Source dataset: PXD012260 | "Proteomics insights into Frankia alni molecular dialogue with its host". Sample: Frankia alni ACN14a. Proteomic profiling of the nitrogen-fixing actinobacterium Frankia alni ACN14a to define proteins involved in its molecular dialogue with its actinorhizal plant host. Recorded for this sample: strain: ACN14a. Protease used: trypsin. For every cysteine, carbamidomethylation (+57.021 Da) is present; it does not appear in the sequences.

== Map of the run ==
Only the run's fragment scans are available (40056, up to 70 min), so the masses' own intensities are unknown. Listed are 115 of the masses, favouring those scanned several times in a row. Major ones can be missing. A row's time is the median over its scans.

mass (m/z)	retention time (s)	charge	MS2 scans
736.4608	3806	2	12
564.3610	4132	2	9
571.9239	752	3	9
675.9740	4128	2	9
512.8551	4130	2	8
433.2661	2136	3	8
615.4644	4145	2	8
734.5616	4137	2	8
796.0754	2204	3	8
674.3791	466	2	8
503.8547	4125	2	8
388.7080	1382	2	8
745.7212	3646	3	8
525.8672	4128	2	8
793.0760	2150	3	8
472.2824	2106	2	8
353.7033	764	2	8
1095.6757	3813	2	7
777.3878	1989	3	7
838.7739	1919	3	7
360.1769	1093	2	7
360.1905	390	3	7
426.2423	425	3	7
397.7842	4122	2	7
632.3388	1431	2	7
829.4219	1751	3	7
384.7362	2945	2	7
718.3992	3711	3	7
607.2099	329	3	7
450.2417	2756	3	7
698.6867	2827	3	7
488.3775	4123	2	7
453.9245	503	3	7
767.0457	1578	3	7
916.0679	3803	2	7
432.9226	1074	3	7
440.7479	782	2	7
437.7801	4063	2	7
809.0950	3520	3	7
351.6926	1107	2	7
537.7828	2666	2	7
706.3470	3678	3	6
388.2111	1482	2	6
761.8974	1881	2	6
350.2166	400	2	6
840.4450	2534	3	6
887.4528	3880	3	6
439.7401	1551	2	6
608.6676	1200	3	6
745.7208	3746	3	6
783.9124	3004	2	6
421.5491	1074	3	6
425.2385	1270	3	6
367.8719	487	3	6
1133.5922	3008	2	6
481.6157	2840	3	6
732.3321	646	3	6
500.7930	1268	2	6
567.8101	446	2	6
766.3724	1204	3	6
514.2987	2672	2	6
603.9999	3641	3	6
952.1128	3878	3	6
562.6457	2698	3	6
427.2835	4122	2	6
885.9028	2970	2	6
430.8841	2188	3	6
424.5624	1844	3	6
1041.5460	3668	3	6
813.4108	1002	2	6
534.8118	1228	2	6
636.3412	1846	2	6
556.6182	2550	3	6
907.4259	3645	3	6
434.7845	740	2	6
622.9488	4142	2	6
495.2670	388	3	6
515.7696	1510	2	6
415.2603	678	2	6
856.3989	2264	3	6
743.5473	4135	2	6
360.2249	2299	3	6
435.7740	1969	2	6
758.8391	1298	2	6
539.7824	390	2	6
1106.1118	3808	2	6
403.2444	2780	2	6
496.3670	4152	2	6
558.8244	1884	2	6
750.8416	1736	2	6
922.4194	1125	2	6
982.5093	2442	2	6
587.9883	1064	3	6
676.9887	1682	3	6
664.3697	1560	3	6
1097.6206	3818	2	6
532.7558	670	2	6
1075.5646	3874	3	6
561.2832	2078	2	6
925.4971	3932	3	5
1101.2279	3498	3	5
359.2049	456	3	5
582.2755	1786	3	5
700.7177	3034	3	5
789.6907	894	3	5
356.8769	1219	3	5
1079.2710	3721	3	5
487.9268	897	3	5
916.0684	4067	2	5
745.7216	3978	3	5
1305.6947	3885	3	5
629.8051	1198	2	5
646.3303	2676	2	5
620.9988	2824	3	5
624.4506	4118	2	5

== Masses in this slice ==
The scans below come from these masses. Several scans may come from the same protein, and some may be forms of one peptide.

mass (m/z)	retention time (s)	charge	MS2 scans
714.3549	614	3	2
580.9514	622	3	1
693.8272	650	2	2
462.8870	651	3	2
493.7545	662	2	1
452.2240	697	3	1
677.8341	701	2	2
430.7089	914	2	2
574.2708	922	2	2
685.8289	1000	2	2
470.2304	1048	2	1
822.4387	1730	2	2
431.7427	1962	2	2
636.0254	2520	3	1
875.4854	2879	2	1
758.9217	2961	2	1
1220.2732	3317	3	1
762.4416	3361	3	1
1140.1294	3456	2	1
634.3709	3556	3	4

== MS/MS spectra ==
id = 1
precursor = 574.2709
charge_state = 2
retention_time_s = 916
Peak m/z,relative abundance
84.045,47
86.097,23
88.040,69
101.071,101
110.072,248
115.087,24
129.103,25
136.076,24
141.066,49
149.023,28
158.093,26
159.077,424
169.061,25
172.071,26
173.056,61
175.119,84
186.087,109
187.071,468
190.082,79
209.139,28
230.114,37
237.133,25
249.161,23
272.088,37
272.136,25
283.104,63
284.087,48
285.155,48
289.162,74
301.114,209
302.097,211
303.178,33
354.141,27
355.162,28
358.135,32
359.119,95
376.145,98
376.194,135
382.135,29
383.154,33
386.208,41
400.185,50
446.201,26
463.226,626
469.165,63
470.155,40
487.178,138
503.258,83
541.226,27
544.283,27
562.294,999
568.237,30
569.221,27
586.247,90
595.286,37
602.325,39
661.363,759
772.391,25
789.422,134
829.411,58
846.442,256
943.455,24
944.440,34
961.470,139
ID: DADGQVVSSGGR
Assignment confidence: 0.99
Annotated peaks: 175.119 [y1], 289.162 [y3], 376.194 [y4], 463.226 [y5], 562.294 [y6], 661.363 [y7], 789.422 [y8], 846.442 [y9], 961.470 [y10], 187.071 [b2], 302.097 [b3], 359.119 [b4], 487.178 [b5], 586.247 [b6], 158.093 [y1-NH3], 272.136 [y3-NH3], 446.201 [y5-NH3], 544.283 [y6-H2O], 772.391 [y8-NH3], 386.208 [y8-H2O++], 829.411 [y9-NH3], 943.455 [y10-H2O], 944.440 [y10-NH3], 169.061 [b2-H2O], 284.087 [b3-H2O], 469.165 [b5-H2O], 470.155 [b5-NH3], 568.237 [b6-H2O], 569.221 [b6-NH3], 88.040 [a1], 159.077 [a2], 173.056 [int(DG)], 186.087 [int(GQ)], 285.155 [int(GQV)], 301.114 [int(DGQ)], 400.185 [int(DGQV)], 84.045 [imm. Q-NH3], 101.071 [imm. Q]

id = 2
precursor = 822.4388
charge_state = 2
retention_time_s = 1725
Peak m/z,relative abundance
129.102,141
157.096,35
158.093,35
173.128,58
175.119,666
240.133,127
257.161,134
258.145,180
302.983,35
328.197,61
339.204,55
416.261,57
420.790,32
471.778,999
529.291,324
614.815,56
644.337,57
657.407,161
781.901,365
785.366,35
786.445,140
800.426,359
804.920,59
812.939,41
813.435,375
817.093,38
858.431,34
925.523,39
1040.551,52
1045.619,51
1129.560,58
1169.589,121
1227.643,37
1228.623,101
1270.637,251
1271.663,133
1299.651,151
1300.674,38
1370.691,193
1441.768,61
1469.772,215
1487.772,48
ID: GVTVTEDREAAVAAVR
Assignment confidence: 0.99
Annotated peaks: 175.119 [y1], 416.261 [y4], 657.407 [y7], 786.445 [y8], 471.778 [y9++], 529.291 [y10++], 644.337 [y12++], 1487.772 [y14], 157.096 [b2], 258.145 [b3], 858.431 [b8], 1129.560 [b11], 1228.623 [b12], 614.815 [b12++], 1299.651 [b13], 1370.691 [b14], 1469.772 [b15], 158.093 [y1-NH3], 257.161 [y2-NH3], 328.197 [y3-NH3], 925.523 [y9-NH3], 1040.551 [y10-NH3], 1169.589 [y11-NH3], 1270.637 [y12-NH3], 240.133 [b3-H2O], 339.204 [b4-H2O], 129.102 [a2], 1271.663 [a13], 1441.768 [a15], 813.435 [parent-H2O++]

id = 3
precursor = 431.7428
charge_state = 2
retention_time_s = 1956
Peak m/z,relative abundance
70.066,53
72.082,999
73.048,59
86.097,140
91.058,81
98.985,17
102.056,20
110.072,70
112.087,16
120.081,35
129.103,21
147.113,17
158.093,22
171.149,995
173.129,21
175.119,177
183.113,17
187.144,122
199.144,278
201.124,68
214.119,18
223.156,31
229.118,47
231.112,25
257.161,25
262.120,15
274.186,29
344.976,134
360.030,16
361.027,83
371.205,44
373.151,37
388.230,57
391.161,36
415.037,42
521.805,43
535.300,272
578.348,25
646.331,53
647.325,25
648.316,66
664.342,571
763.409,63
ID: VVEFNVR
Assignment confidence: 0.99
Annotated peaks: 175.119 [y1], 274.186 [y2], 388.230 [y3], 535.300 [y4], 664.342 [y5], 763.409 [y6], 199.144 [b2], 158.093 [y1-NH3], 257.161 [y2-NH3], 371.205 [y3-NH3], 646.331 [y5-H2O], 171.149 [a2], 201.124 [int(VE-CO)], 214.119 [int(NV)], 229.118 [int(VE)], 262.120 [int(FN)], 373.151 [int(EFN-H2O)], 391.161 [int(EFN)], 72.082 [imm. V], 102.056 [imm. E], 112.087 [imm. R-NH3], 120.081 [imm. F]

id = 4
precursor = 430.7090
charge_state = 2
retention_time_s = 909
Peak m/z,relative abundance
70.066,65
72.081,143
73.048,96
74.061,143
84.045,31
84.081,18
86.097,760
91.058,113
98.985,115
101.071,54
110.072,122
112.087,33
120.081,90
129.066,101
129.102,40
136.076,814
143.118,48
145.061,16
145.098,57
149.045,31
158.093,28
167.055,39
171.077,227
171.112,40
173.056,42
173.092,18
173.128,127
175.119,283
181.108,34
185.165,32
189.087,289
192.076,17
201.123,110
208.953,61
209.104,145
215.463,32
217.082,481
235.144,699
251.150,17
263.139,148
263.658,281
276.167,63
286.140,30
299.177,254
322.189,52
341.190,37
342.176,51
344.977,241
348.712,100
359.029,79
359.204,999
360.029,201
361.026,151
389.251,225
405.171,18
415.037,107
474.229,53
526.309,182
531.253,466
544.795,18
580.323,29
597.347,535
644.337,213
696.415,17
ID: TDIGDPSR
Assignment confidence: 0.99
Annotated peaks: 175.119 [y1], 359.204 [y3], 474.229 [y4], 531.253 [y5], 644.337 [y6], 217.082 [b2], 158.093 [y1-NH3], 341.190 [y3-H2O], 342.176 [y3-NH3], 74.061 [a1], 189.087 [a2], 286.140 [int(DIG)], 70.066 [imm. P], 86.097 [imm. L/I], 112.087 [imm. R-NH3]
Apparently also in the isolation window: YVAHLTR, 2+, precursor 430.24. Ions: 263.139 [b2], 276.167 [y2], 389.251 [y3], 526.309 [y4], 597.347 [y5], 696.415 [y6]

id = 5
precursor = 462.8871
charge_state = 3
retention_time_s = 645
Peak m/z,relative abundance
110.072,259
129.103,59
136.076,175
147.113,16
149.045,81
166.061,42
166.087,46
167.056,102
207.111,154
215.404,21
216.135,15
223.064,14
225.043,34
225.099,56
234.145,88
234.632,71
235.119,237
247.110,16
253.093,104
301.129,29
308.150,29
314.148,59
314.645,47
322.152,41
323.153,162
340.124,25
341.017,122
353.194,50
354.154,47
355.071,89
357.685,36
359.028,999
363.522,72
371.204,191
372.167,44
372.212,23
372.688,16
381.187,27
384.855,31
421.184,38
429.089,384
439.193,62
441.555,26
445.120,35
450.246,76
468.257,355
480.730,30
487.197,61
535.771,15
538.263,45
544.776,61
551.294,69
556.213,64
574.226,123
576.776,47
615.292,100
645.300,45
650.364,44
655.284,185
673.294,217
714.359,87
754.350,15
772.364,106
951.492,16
ID: AYHDSVVM(ox)PHSK
Assignment confidence: 0.99
Annotated peaks: 147.113 [y1], 234.145 [y2], 371.204 [y3], 468.257 [y4], 234.632 [y4++], 615.292 [y5], 308.150 [y5++], 714.359 [y6], 357.685 [y6++], 576.776 [y10++], 384.855 [y10+++], 372.167 [b3], 487.197 [b4], 574.226 [b5], 673.294 [b6], 772.364 [b7], 129.103 [y1-H2O], 216.135 [y2-H2O], 353.194 [y3-H2O], 450.246 [y4-H2O], 551.294 [y5-CH4SO], 650.364 [y6-CH4SO], 951.492 [y9-CH4SO], 544.776 [y10-CH4SO++], 354.154 [b3-H2O], 556.213 [b5-H2O], 655.284 [b6-H2O], 754.350 [b7-H2O], 207.111 [a2], 645.300 [a6], 441.555 [parent-CH4SO+++], 225.099 [int(HS)], 235.119 [int(PH)], 247.110 [int(VM(ox))], 253.093 [int(HD)], 301.129 [int(YH)], 322.152 [int(PHS)], 340.124 [int(HDS)], 439.193 [int(HDSV)], 110.072 [imm. H], 136.076 [imm. Y]

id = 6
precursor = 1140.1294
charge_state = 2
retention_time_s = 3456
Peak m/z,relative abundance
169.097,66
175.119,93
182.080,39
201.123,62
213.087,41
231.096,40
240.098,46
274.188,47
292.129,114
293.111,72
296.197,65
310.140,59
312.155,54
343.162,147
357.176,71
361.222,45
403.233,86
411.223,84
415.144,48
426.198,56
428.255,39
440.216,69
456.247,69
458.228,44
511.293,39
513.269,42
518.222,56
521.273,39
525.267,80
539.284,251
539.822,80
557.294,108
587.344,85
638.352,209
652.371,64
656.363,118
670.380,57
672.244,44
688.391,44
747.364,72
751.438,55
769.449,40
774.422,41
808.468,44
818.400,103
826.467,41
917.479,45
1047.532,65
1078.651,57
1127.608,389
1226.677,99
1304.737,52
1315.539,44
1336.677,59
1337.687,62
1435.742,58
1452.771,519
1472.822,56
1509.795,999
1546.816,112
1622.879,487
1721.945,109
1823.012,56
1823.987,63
ID: VGADLTVIGPEVPLVAGATDEVR picked at isotope +1
Assignment confidence: 0.90
Annotated peaks: 175.119 [y1], 274.188 [y2], 403.233 [y3], 747.364 [y7], 818.400 [y8], 917.479 [y9], 1127.608 [y11], 1226.677 [y12], 1452.771 [y14], 1509.795 [y15], 1622.879 [y16], 1721.945 [y17], 343.162 [b4], 456.247 [b5], 557.294 [b6], 656.363 [b7], 769.449 [b8], 826.467 [b9], 1435.742 [y14-NH3], 539.284 [b6-H2O], 638.352 [b7-H2O], 751.438 [b8-H2O], 201.123 [int(TV)], 357.176 [int(GADL)]

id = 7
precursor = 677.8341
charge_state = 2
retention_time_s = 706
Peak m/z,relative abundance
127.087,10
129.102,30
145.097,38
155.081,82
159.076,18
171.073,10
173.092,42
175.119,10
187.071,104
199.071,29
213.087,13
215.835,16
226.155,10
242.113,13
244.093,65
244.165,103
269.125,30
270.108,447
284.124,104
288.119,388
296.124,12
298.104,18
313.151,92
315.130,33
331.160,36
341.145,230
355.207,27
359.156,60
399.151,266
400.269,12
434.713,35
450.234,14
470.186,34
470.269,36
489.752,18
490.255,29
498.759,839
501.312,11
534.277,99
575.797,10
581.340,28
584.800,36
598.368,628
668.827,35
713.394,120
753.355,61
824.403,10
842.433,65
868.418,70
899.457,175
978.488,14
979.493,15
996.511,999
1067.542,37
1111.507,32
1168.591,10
ID: ADTAPGEDPTRPK
Assignment confidence: 0.99
Annotated peaks: 244.165 [y2], 400.269 [y3], 501.312 [y4], 598.368 [y5], 713.394 [y6], 842.433 [y7], 899.457 [y8], 450.234 [y8++], 996.511 [y9], 498.759 [y9++], 1067.542 [y10], 534.277 [y10++], 1168.591 [y11], 584.800 [y11++], 187.071 [b2], 288.119 [b3], 359.156 [b4], 1111.507 [b11], 129.102 [y1-H2O], 226.155 [y2-H2O], 581.340 [y5-NH3], 979.493 [y9-NH3], 489.752 [y9-H2O++], 575.797 [y11-H2O++], 270.108 [b3-H2O], 341.145 [b4-H2O], 159.076 [a2], 331.160 [a4], 668.827 [parent-H2O++], 127.087 [int(PG-CO)], 145.097 [int(TA-CO)], 155.081 [int(PG)], 173.092 [int(TA)], 213.087 [int(DP)], 284.124 [int(PGE)], 355.207 [int(PTR)], 399.151 [int(PGED)]

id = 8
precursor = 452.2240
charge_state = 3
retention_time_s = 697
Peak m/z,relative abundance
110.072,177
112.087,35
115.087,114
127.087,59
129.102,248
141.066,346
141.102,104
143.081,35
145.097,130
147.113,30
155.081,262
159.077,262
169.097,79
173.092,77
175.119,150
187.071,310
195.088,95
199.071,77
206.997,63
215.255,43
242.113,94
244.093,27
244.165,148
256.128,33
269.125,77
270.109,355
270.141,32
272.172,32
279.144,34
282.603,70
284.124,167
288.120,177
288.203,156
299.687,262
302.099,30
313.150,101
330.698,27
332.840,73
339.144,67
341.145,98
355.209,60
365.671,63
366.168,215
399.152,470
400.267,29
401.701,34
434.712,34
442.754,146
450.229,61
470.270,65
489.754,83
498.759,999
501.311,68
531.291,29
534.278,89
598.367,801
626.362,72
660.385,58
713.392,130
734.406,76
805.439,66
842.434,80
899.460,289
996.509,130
The same neutral mass as scan 7, at another charge and at about the same time. Shared peaks include scan 7's y5, y6, y7, y8, y8++, y9, y9++ and y10++.
ID: ADTAPGEDPTRPK
Assignment confidence: 0.99
Annotated peaks: 147.113 [y1], 244.165 [y2], 400.267 [y3], 501.311 [y4], 598.367 [y5], 299.687 [y5++], 713.392 [y6], 842.434 [y7], 899.460 [y8], 450.229 [y8++], 996.509 [y9], 498.759 [y9++], 534.278 [y10++], 187.071 [b2], 288.120 [b3], 129.102 [y1-H2O], 489.754 [y9-H2O++], 270.109 [b3-H2O], 341.145 [b4-H2O], 159.077 [a2], 127.087 [int(PG-CO)], 141.102 [int(AP-CO)], 145.097 [int(TA-CO)], 155.081 [int(PG)], 169.097 [int(AP)], 173.092 [int(TA)], 284.124 [int(PGE)], 302.099 [int(GED)], 355.209 [int(PTR)], 399.152 [int(PGED)], 112.087 [imm. R-NH3]

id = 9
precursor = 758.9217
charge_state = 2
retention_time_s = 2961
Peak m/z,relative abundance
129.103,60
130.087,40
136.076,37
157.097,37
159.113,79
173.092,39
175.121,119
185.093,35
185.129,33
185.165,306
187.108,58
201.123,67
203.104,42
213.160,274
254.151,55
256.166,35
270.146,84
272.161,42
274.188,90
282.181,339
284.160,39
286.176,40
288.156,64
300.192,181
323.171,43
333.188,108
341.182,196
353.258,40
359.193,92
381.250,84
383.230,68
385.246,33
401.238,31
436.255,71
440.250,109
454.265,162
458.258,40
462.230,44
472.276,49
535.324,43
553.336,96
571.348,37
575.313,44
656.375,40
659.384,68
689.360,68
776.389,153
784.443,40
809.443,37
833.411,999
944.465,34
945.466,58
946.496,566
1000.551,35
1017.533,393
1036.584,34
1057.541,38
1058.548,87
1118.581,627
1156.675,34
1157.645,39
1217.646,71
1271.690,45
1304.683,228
ID: VLSVTAIGSNLESAR
Assignment confidence: 0.99
Annotated peaks: 175.121 [y1], 333.188 [y3], 462.230 [y4], 575.313 [y5], 689.360 [y6], 776.389 [y7], 833.411 [y8], 946.496 [y9], 1017.533 [y10], 1118.581 [y11], 1217.646 [y12], 1304.683 [y13], 213.160 [b2], 300.192 [b3], 571.348 [b6], 1271.690 [b13], 282.181 [b3-H2O], 381.250 [b4-H2O], 553.336 [b6-H2O], 185.165 [a2], 159.113 [int(SV-CO)], 173.092 [int(TA)], 185.129 [int(AI)], 187.108 [int(SV)], 201.123 [int(LS)], 254.151 [int(VTA-H2O)], 270.146 [int(SVT-H2O)], 272.161 [int(VTA)], 286.176 [int(TAI)], 288.156 [int(SVT)], 359.193 [int(SVTA)], 385.246 [int(VTAI)], 401.238 [int(LSVT)]

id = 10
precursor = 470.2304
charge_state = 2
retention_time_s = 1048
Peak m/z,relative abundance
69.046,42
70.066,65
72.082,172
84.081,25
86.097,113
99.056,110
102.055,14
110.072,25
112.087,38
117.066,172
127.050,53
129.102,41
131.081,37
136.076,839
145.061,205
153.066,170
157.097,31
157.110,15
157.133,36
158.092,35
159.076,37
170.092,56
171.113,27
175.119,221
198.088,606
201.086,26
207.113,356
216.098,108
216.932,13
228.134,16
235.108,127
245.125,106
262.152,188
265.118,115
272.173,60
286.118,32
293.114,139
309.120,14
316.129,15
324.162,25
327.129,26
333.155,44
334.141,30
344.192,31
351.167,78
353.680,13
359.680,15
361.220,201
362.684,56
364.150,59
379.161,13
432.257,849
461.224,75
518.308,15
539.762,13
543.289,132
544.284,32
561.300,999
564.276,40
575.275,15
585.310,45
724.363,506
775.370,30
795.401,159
ID: GSAYEAVSR
Assignment confidence: 0.99
Annotated peaks: 175.119 [y1], 262.152 [y2], 361.220 [y3], 432.257 [y4], 561.300 [y5], 724.363 [y6], 362.684 [y6++], 795.401 [y7], 145.061 [b2], 216.098 [b3], 379.161 [b4], 157.110 [y1-H2O], 158.092 [y1-NH3], 245.125 [y2-NH3], 344.192 [y3-NH3], 543.289 [y5-H2O], 353.680 [y6-H2O++], 127.050 [b2-H2O], 198.088 [b3-H2O], 117.066 [a2], 351.167 [a4], 461.224 [parent-H2O++], 131.081 [int(SA-CO)], 159.076 [int(SA)], 171.113 [int(AV)], 201.086 [int(EA)], 207.113 [int(AY-CO)], 235.108 [int(AY)], 265.118 [int(YE-CO)], 293.114 [int(YE)], 364.150 [int(AYE)], 72.082 [imm. V], 102.055 [imm. E], 112.087 [imm. R-NH3], 136.076 [imm. Y]

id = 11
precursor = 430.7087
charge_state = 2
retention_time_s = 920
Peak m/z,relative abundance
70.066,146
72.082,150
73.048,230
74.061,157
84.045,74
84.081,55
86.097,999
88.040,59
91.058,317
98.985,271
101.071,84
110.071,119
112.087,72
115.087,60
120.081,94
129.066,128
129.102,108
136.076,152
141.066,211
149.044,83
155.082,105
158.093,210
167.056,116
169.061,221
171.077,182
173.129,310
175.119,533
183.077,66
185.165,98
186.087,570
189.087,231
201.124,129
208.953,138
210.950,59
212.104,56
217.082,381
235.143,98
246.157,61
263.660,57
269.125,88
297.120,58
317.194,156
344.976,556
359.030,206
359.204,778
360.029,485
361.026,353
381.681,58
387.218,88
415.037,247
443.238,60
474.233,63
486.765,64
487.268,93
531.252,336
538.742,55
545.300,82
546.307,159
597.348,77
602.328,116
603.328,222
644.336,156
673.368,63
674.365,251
The same precursor as scan 4 and at about the same time. Recurring here: scan 4's b2, y1, y3, y4, y5 and y6.
ID: TDIGDPSR
Assignment confidence: 0.99
Annotated peaks: 175.119 [y1], 359.204 [y3], 474.233 [y4], 531.252 [y5], 644.336 [y6], 217.082 [b2], 158.093 [y1-NH3], 74.061 [a1], 189.087 [a2], 70.066 [imm. P], 86.097 [imm. L/I], 88.040 [imm. D], 112.087 [imm. R-NH3]

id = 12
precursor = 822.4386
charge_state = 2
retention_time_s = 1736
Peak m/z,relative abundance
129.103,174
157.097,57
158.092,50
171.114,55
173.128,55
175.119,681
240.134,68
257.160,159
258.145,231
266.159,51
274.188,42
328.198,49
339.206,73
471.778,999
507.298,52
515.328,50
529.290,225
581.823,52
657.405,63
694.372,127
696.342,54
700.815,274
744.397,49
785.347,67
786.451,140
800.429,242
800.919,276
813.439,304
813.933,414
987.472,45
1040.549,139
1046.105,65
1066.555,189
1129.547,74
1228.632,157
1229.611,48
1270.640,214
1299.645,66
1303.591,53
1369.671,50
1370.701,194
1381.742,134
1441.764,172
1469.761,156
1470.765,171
Same precursor as scan 2 and at about the same time. Shared peaks include scan 2's b13, b14, b15, y1, y7, y8, y9++ and y10++.
ID: GVTVTEDREAAVAAVR
Assignment confidence: 0.99
Annotated peaks: 175.119 [y1], 274.188 [y2], 515.328 [y5], 657.405 [y7], 786.451 [y8], 471.778 [y9++], 529.290 [y10++], 744.397 [y14++], 157.097 [b2], 258.145 [b3], 987.472 [b9], 1129.547 [b11], 1228.632 [b12], 1299.645 [b13], 1370.701 [b14], 1469.761 [b15], 158.092 [y1-NH3], 257.160 [y2-NH3], 328.198 [y3-NH3], 1040.549 [y10-NH3], 1270.640 [y12-NH3], 1470.765 [y14-NH3], 240.134 [b3-H2O], 339.206 [b4-H2O], 129.103 [a2], 1441.764 [a15], 813.439 [parent-H2O++], 813.933 [parent-NH3++], 171.114 [int(AV)]

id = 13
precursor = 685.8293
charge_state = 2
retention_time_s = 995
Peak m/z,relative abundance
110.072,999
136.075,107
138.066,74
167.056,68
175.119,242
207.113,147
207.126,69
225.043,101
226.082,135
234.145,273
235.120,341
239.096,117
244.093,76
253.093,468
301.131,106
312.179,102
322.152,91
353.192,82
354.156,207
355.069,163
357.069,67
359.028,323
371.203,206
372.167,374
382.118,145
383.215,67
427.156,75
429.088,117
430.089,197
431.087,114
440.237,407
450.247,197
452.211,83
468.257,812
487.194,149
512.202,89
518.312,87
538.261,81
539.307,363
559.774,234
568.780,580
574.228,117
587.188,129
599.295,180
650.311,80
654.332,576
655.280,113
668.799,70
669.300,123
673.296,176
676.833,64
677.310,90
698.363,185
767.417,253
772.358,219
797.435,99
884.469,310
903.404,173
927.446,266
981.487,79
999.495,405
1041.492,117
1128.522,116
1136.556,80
Relative to scan 5, the neutral mass is about 16.00 Da lighter. The peaks in common include scan 5's b3, b4, b5, b6, b7, y2, y3 and y4. Moved by the same mass, divided by the ion's charge: scan 5's y5 to 599.295, y6 to 698.363, y10++ to 568.780.
ID: AYHDSVVMPHSK
Assignment confidence: 0.99
Annotated peaks: 234.145 [y2], 371.203 [y3], 468.257 [y4], 599.295 [y5], 698.363 [y6], 797.435 [y7], 884.469 [y8], 999.495 [y9], 1136.556 [y10], 568.780 [y10++], 650.311 [y11++], 372.167 [b3], 487.194 [b4], 574.228 [b5], 673.296 [b6], 772.358 [b7], 903.404 [b8], 452.211 [b8++], 353.192 [y3-H2O], 450.247 [y4-H2O], 981.487 [y9-H2O], 559.774 [y10-H2O++], 354.156 [b3-H2O], 655.280 [b6-H2O], 207.113 [a2], 676.833 [parent-H2O++], 677.310 [parent-NH3++], 207.126 [int(PH-CO)], 235.120 [int(PH)], 253.093 [int(HD)], 301.131 [int(YH)], 322.152 [int(PHS)], 110.072 [imm. H], 136.075 [imm. Y]
Apparently also in the isolation window: ENSNCIDVGAHR, 2+, precursor 686.31. Ions: 175.119 [y1], 244.093 [b2], 312.179 [y2], 383.215 [y3], 440.237 [y4], 539.307 [y5], 654.332 [y6], 767.417 [y7], 927.446 [y8], 1041.492 [y9], 1128.522 [y10]

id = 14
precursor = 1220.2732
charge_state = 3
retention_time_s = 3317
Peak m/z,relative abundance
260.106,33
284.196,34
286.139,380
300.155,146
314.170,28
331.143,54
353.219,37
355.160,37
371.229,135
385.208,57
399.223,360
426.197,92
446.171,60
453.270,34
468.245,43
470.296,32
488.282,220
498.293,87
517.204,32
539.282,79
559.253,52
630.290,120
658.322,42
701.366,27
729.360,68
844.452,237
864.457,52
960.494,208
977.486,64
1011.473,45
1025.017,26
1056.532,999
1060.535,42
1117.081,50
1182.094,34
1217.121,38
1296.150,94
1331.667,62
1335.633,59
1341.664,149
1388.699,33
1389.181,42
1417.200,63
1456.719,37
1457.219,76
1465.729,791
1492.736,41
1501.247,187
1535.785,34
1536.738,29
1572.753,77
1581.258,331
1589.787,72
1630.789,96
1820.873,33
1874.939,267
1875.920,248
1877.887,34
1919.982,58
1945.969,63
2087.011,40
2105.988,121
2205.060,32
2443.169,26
ID: VDALVCAPGNAGTAELAEPRPLDVADPDAVADLAER
Assignment confidence: 0.99
Annotated peaks: 488.282 [y4], 844.452 [y8], 1056.532 [y10], 1341.664 [y13], 1919.982 [y18], 960.494 [y18++], 1025.017 [y19++], 1060.535 [y20++], 1117.081 [y21++], 1217.121 [y23++], 1296.150 [y25++], 1331.667 [y26++], 1388.699 [y27++], 1417.200 [y28++], 1465.729 [y29++], 1501.247 [y30++], 1581.258 [y31++], 1630.789 [y32++], 286.139 [b3], 399.223 [b4], 498.293 [b5], 658.322 [b6], 729.360 [b7], 1457.219 [y29-NH3++], 1492.736 [y30-NH3++], 1572.753 [y31-NH3++], 371.229 [a4], 470.296 [a5], 701.366 [a7], 260.106 [int(VC)], 284.196 [int(ALV)], 300.155 [int(DAL)], 314.170 [int(AEL)], 331.143 [int(VCA)], 385.208 [int(AELA)]

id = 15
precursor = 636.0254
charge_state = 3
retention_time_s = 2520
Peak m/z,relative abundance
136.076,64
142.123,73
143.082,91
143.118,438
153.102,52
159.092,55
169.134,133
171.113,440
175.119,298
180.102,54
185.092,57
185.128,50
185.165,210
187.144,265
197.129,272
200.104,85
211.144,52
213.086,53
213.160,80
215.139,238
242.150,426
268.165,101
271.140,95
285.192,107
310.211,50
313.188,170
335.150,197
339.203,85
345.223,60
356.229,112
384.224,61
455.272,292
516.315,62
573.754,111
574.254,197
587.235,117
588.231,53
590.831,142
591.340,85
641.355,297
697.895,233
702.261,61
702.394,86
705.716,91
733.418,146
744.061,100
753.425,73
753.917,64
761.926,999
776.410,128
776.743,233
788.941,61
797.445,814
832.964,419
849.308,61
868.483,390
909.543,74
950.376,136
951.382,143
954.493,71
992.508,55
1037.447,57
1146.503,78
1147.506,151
ID: GLAAAGALTGVDVLHAGTRR
Assignment confidence: 0.99
Annotated peaks: 175.119 [y1], 909.543 [y8], 455.272 [y8++], 590.831 [y11++], 641.355 [y12++], 697.895 [y13++], 733.418 [y14++], 761.926 [y15++], 797.445 [y16++], 832.964 [y17++], 868.483 [y18++], 171.113 [b2], 242.150 [b3], 313.188 [b4], 384.224 [b5], 153.102 [b2-H2O], 143.118 [a2], 285.192 [a4], 356.229 [a5], 143.082 [int(AA)], 185.128 [int(LA)], 185.165 [int(VL-CO)], 200.104 [int(AAG)], 213.160 [int(VL)], 271.140 [int(AAAG)]
Apparently also in the isolation window: LTLEGEDPVTFDHDCR, 3+, precursor 635.29. Ions: 215.139 [b2], 335.150 [y2], 587.235 [y4], 702.261 [y5], 950.376 [y7], 1146.503 [y9]

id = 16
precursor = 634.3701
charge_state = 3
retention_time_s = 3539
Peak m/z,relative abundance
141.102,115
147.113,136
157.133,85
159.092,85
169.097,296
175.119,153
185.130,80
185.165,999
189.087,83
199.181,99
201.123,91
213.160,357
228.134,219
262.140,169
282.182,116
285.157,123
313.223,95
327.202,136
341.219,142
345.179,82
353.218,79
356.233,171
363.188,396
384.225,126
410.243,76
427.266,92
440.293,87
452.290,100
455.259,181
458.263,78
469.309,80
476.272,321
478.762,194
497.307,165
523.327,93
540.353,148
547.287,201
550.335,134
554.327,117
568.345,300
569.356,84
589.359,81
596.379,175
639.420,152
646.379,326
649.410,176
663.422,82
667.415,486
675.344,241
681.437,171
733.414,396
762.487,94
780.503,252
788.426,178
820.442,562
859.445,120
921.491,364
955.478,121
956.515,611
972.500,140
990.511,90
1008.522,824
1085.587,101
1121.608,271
ID: VLGGLGVAIISTSSGLLTDK
Assignment confidence: 0.99
Annotated peaks: 147.113 [y1], 262.140 [y2], 363.188 [y3], 476.272 [y4], 589.359 [y5], 646.379 [y6], 733.414 [y7], 820.442 [y8], 921.491 [y9], 1008.522 [y10], 1121.608 [y11], 213.160 [b2], 327.202 [b4], 440.293 [b5], 497.307 [b6], 596.379 [b7], 667.415 [b8], 780.503 [b9], 345.179 [y3-H2O], 458.263 [y4-H2O], 990.511 [y10-H2O], 649.410 [b8-H2O], 762.487 [b9-H2O], 185.165 [a2], 639.420 [a8], 157.133 [int(AI-CO)], 185.130 [int(AI)], 189.087 [int(ST)], 201.123 [int(IS)], 228.134 [int(LGG)], 285.157 [int(GGLG)], 341.219 [int(LGGL)]
Apparently also in the isolation window: QTMWADLVPAIQAATER, 3+, precursor 634.32. Ions: 175.119 [y1], 547.287 [y5], 675.344 [y6], 788.426 [y7], 956.515 [y9]

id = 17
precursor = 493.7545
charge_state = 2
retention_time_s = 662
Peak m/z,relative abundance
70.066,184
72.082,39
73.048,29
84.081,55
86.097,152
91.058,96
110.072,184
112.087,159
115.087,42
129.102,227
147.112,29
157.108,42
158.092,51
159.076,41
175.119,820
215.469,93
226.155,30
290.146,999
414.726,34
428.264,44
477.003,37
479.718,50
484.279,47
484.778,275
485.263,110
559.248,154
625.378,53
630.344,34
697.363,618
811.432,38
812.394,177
ID: ASLRGPDDR
Assignment confidence: 0.98
Annotated peaks: 175.119 [y1], 290.146 [y2], 559.248 [y5], 414.726 [y7++], 159.076 [b2], 428.264 [b4], 697.363 [b7], 812.394 [b8], 157.108 [y1-H2O], 158.092 [y1-NH3], 70.066 [imm. P], 86.097 [imm. L/I], 112.087 [imm. R-NH3]

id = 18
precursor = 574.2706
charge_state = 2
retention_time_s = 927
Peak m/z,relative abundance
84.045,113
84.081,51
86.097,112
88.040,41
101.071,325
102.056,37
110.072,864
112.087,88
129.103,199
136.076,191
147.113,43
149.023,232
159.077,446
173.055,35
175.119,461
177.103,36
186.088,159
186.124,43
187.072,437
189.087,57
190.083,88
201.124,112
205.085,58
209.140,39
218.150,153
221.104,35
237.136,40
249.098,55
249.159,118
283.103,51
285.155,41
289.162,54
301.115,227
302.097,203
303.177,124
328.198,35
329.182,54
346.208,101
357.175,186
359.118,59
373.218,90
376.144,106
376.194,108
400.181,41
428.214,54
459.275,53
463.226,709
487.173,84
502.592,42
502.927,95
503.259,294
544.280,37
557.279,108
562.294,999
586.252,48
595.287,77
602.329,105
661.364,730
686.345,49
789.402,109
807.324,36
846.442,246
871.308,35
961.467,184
The same precursor as scan 1 and at about the same time. Shared peaks include that scan's y1, y3, y4, y5, y6, y7, y9 and y10.
ID: DADGQVVSSGGR
Assignment confidence: 0.99
Annotated peaks: 175.119 [y1], 289.162 [y3], 376.194 [y4], 463.226 [y5], 562.294 [y6], 661.364 [y7], 846.442 [y9], 961.467 [y10], 187.072 [b2], 302.097 [b3], 359.118 [b4], 487.173 [b5], 586.252 [b6], 544.280 [y6-H2O], 88.040 [a1], 159.077 [a2], 173.055 [int(DG)], 186.088 [int(GQ)], 285.155 [int(GQV)], 301.115 [int(DGQ)], 400.181 [int(DGQV)], 84.045 [imm. Q-NH3], 101.071 [imm. Q], 112.087 [imm. R-NH3]

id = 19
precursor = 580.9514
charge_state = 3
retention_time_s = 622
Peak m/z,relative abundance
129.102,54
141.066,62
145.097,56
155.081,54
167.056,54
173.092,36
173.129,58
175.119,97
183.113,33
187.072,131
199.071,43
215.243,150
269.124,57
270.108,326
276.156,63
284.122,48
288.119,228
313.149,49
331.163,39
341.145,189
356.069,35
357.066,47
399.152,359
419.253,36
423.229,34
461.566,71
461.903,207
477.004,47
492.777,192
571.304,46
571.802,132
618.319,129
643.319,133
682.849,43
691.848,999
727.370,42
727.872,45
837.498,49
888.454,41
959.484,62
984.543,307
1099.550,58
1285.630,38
Compared with scan 7, the neutral mass is about 386.18 Da heavier. The peaks in common include scan 7's b2 and b3. Moved by the same mass, divided by the ion's charge: scan 7's y5 to 984.543 (y8 here), y8 to 1285.630 (y11 here), y8++ to 643.319 (y11++ here), y9++ to 691.848 (y12++ here), y10++ to 727.370 (y13++ here).
ID: ADTAPGEDPTRPKEKE
Assignment confidence: 0.90
Annotated peaks: 276.156 [y2], 984.543 [y8], 492.777 [y8++], 1285.630 [y11], 643.319 [y11++], 691.848 [y12++], 727.370 [y13++], 187.072 [b2], 288.119 [b3], 682.849 [y12-H2O++], 270.108 [b3-H2O], 341.145 [b4-H2O], 145.097 [int(TA-CO)], 155.081 [int(PG)], 173.092 [int(TA)], 284.122 [int(PGE)], 399.152 [int(PGED)], 727.872 [y13++ iso1]

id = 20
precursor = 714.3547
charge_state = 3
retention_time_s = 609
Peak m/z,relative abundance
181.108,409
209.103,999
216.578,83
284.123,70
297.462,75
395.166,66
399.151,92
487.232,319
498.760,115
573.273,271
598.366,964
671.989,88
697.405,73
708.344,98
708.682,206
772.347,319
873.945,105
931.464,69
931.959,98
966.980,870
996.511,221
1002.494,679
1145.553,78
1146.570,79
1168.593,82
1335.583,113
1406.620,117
Relative to scan 7, this peptide measures about 786.39 Da heavier. The peaks in common include that scan's y5, y9, y9++ and y11. Shifted by that mass: that scan's b4 to 1145.553 (b11 here).
ID: HAADVHRADTAPGEDPTRPK
Assignment confidence: 0.90
Annotated peaks: 598.366 [y5], 996.511 [y9], 498.760 [y9++], 1168.593 [y11], 873.945 [y16++], 931.464 [y17++], 966.980 [y18++], 1002.494 [y19++], 209.103 [b2], 395.166 [b4], 487.232 [b9++], 1145.553 [b11], 573.273 [b11++], 772.347 [b15++], 181.108 [a2], 708.344 [parent-H2O+++], 708.682 [parent-NH3+++], 284.123 [int(PGE)], 399.151 [int(PGED)], 931.959 [y17++ iso1]

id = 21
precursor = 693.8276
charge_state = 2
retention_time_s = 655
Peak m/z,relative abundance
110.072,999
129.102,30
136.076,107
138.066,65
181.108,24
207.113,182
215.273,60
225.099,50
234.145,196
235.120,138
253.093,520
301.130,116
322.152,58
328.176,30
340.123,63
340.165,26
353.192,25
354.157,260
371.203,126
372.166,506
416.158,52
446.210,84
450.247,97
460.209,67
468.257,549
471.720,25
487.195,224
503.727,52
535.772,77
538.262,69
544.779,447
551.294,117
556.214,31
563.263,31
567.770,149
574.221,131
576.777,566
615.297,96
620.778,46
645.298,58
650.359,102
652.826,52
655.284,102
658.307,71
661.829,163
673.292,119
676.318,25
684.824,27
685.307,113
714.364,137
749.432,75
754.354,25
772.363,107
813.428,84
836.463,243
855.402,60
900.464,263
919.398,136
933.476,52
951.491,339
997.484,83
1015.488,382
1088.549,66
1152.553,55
Same neutral mass as scan 5, in a different charge state and at about the same time. Recurring here: scan 5's b6, b7, y2, y3, y4, y5, y6 and y10++.
ID: AYHDSVVM(ox)PHSK
Assignment confidence: 0.99
Annotated peaks: 234.145 [y2], 371.203 [y3], 468.257 [y4], 615.297 [y5], 714.364 [y6], 813.428 [y7], 900.464 [y8], 1015.488 [y9], 1152.553 [y10], 576.777 [y10++], 658.307 [y11++], 372.166 [b3], 487.195 [b4], 574.221 [b5], 673.292 [b6], 772.363 [b7], 919.398 [b8], 460.209 [b8++], 620.778 [b11++], 129.102 [y1-H2O], 353.192 [y3-H2O], 450.247 [y4-H2O], 551.294 [y5-CH4SO], 650.359 [y6-CH4SO], 749.432 [y7-CH4SO], 836.463 [y8-CH4SO], 951.491 [y9-CH4SO], 997.484 [y9-H2O], 1088.549 [y10-CH4SO], 544.779 [y10-CH4SO++], 567.770 [y10-H2O++], 354.157 [b3-H2O], 556.214 [b5-H2O], 655.284 [b6-H2O], 754.354 [b7-H2O], 855.402 [b8-CH4SO], 207.113 [a2], 645.298 [a6], 661.829 [parent-CH4SO++], 684.824 [parent-H2O++], 685.307 [parent-NH3++], 225.099 [int(HS)], 235.120 [int(PH)], 253.093 [int(HD)], 301.130 [int(YH)], 322.152 [int(PHS)], 340.123 [int(HDS)], 416.158 [int(YHD)], 110.072 [imm. H], 136.076 [imm. Y]

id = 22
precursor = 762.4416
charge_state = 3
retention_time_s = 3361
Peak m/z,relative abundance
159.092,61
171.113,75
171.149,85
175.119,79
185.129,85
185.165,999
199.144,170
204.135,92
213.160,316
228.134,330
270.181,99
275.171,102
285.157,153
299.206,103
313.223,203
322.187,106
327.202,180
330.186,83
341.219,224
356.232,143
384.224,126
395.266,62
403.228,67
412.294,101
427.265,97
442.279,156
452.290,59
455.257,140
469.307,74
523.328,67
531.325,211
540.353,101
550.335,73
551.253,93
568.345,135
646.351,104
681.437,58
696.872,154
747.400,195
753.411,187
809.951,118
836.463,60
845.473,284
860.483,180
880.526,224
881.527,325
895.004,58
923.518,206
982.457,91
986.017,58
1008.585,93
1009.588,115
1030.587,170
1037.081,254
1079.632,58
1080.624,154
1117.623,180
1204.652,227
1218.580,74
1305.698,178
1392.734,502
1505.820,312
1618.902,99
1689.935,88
Against scan 16, this peptide measures about 384.21 Da heavier. Shared peaks include that scan's b2 and b4. Shifted by that mass: that scan's y1 to 531.325 (y5 here), y2 to 646.351 (y6 here), y3 to 747.400 (y7 here), y4 to 860.483 (y8 here), y6 to 1030.587 (y10 here).
ID: VLGGLGVAIISTSSGLLTDKQAGK
Assignment confidence: 0.99
Annotated peaks: 204.135 [y2], 275.171 [y3], 403.228 [y4], 531.325 [y5], 646.351 [y6], 747.400 [y7], 860.483 [y8], 1030.587 [y10], 1117.623 [y11], 1204.652 [y12], 1305.698 [y13], 1392.734 [y14], 696.872 [y14++], 1505.820 [y15], 753.411 [y15++], 1618.902 [y16], 809.951 [y16++], 1689.935 [y17], 845.473 [y17++], 895.004 [y18++], 923.518 [y19++], 1037.081 [y22++], 213.160 [b2], 270.181 [b3], 327.202 [b4], 836.463 [y17-H2O++], 185.165 [a2], 299.206 [a4], 171.113 [int(LG)], 185.129 [int(AI)], 228.134 [int(LGG)], 285.157 [int(GGLG)], 341.219 [int(LGGL)]
Apparently also in the isolation window: VVMLAQPLLDGPIR, 2+, precursor 761.44. Ions: 175.119 [y1], 199.144 [b2], 330.186 [b3], 442.279 [y4], 880.526 [y8], 1008.585 [y9]

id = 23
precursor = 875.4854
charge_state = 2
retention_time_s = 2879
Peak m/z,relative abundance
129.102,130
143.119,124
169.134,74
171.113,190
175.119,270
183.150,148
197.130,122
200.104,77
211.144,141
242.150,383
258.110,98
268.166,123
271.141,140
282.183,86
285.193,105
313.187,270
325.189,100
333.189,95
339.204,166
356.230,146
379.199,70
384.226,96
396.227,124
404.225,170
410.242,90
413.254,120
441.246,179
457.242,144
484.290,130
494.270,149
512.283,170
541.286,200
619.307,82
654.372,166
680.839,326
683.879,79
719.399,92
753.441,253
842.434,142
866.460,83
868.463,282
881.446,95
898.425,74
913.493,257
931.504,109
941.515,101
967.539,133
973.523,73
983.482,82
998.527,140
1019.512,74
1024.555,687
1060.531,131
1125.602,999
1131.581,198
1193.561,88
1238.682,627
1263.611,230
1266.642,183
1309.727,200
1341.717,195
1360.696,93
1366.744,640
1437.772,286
Relative to scan 15, this peptide measures about 156.10 Da lighter. Shared peaks include that scan's b2, b3, b4, b5 and y1. Shifted by that mass, divided by the ion's charge: that scan's y8 to 753.441 (y7 here), y15++ to 683.879 (y14++ here), y16++ to 719.399 (y15++ here).
ID: GLAAAGALTGVDVLHAGTR
Assignment confidence: 0.99
Annotated peaks: 175.119 [y1], 333.189 [y3], 404.225 [y4], 541.286 [y5], 654.372 [y6], 753.441 [y7], 868.463 [y8], 967.539 [y9], 1024.555 [y10], 1125.602 [y11], 1238.682 [y12], 1309.727 [y13], 1366.744 [y14], 683.879 [y14++], 1437.772 [y15], 719.399 [y15++], 171.113 [b2], 242.150 [b3], 313.187 [b4], 384.226 [b5], 441.246 [b6], 512.283 [b7], 494.270 [b7-H2O], 143.119 [a2], 285.193 [a4], 356.230 [a5], 413.254 [a6], 484.290 [a7], 200.104 [int(AAG)], 271.141 [int(AAAG)]

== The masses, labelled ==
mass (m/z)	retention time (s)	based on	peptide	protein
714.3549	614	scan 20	HAADVHRADTAPGEDPTRPK	purD
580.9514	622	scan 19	ADTAPGEDPTRPKEKE	purD
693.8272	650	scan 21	AYHDSVVM(ox)PHSK	rpsH
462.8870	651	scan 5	AYHDSVVM(ox)PHSK	rpsH
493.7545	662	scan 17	ASLRGPDDR	purD
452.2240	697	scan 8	ADTAPGEDPTRPK	purD
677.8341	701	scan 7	ADTAPGEDPTRPK	purD
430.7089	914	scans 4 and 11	TDIGDPSR	purD
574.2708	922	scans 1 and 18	DADGQVVSSGGR	purD
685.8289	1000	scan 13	AYHDSVVMPHSK	rpsH
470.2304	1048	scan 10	GSAYEAVSR	purD
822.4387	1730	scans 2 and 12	GVTVTEDREAAVAAVR	purD
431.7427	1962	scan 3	VVEFNVR	purD
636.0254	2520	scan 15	GLAAAGALTGVDVLHAGTRR	purD
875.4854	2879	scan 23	GLAAAGALTGVDVLHAGTR	purD
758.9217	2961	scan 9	VLSVTAIGSNLESAR	purD
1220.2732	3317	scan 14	VDALVCAPGNAGTAELAEPRPLDVADPDAVADLAER	purD
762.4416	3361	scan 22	VLGGLGVAIISTSSGLLTDKQAGK	rpsH
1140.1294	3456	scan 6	VGADLTVIGPEVPLVAGATDEVR picked at isotope +1	purD
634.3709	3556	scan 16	VLGGLGVAIISTSSGLLTDK	rpsH

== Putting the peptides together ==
- Scans 1, 2, 3, 4, 6, 7, 8, 9, 10, 11, 12, 14, 15, 17, 18, 19, 20 and 23: 14 peptides of Phosphoribosylamine--glycine ligase (purD, Q0RBA0). These scans cover residues 25-83, 152-176, 277-283, 339-394, 404-411 and 414-436 of its 436 residues.
- Scans 5, 13, 16, 21 and 22: 3 peptides of Small ribosomal subunit protein uS8 (rpsH, Q0RRQ7). These scans cover residues 20-31 and 101-124 of its 136 residues.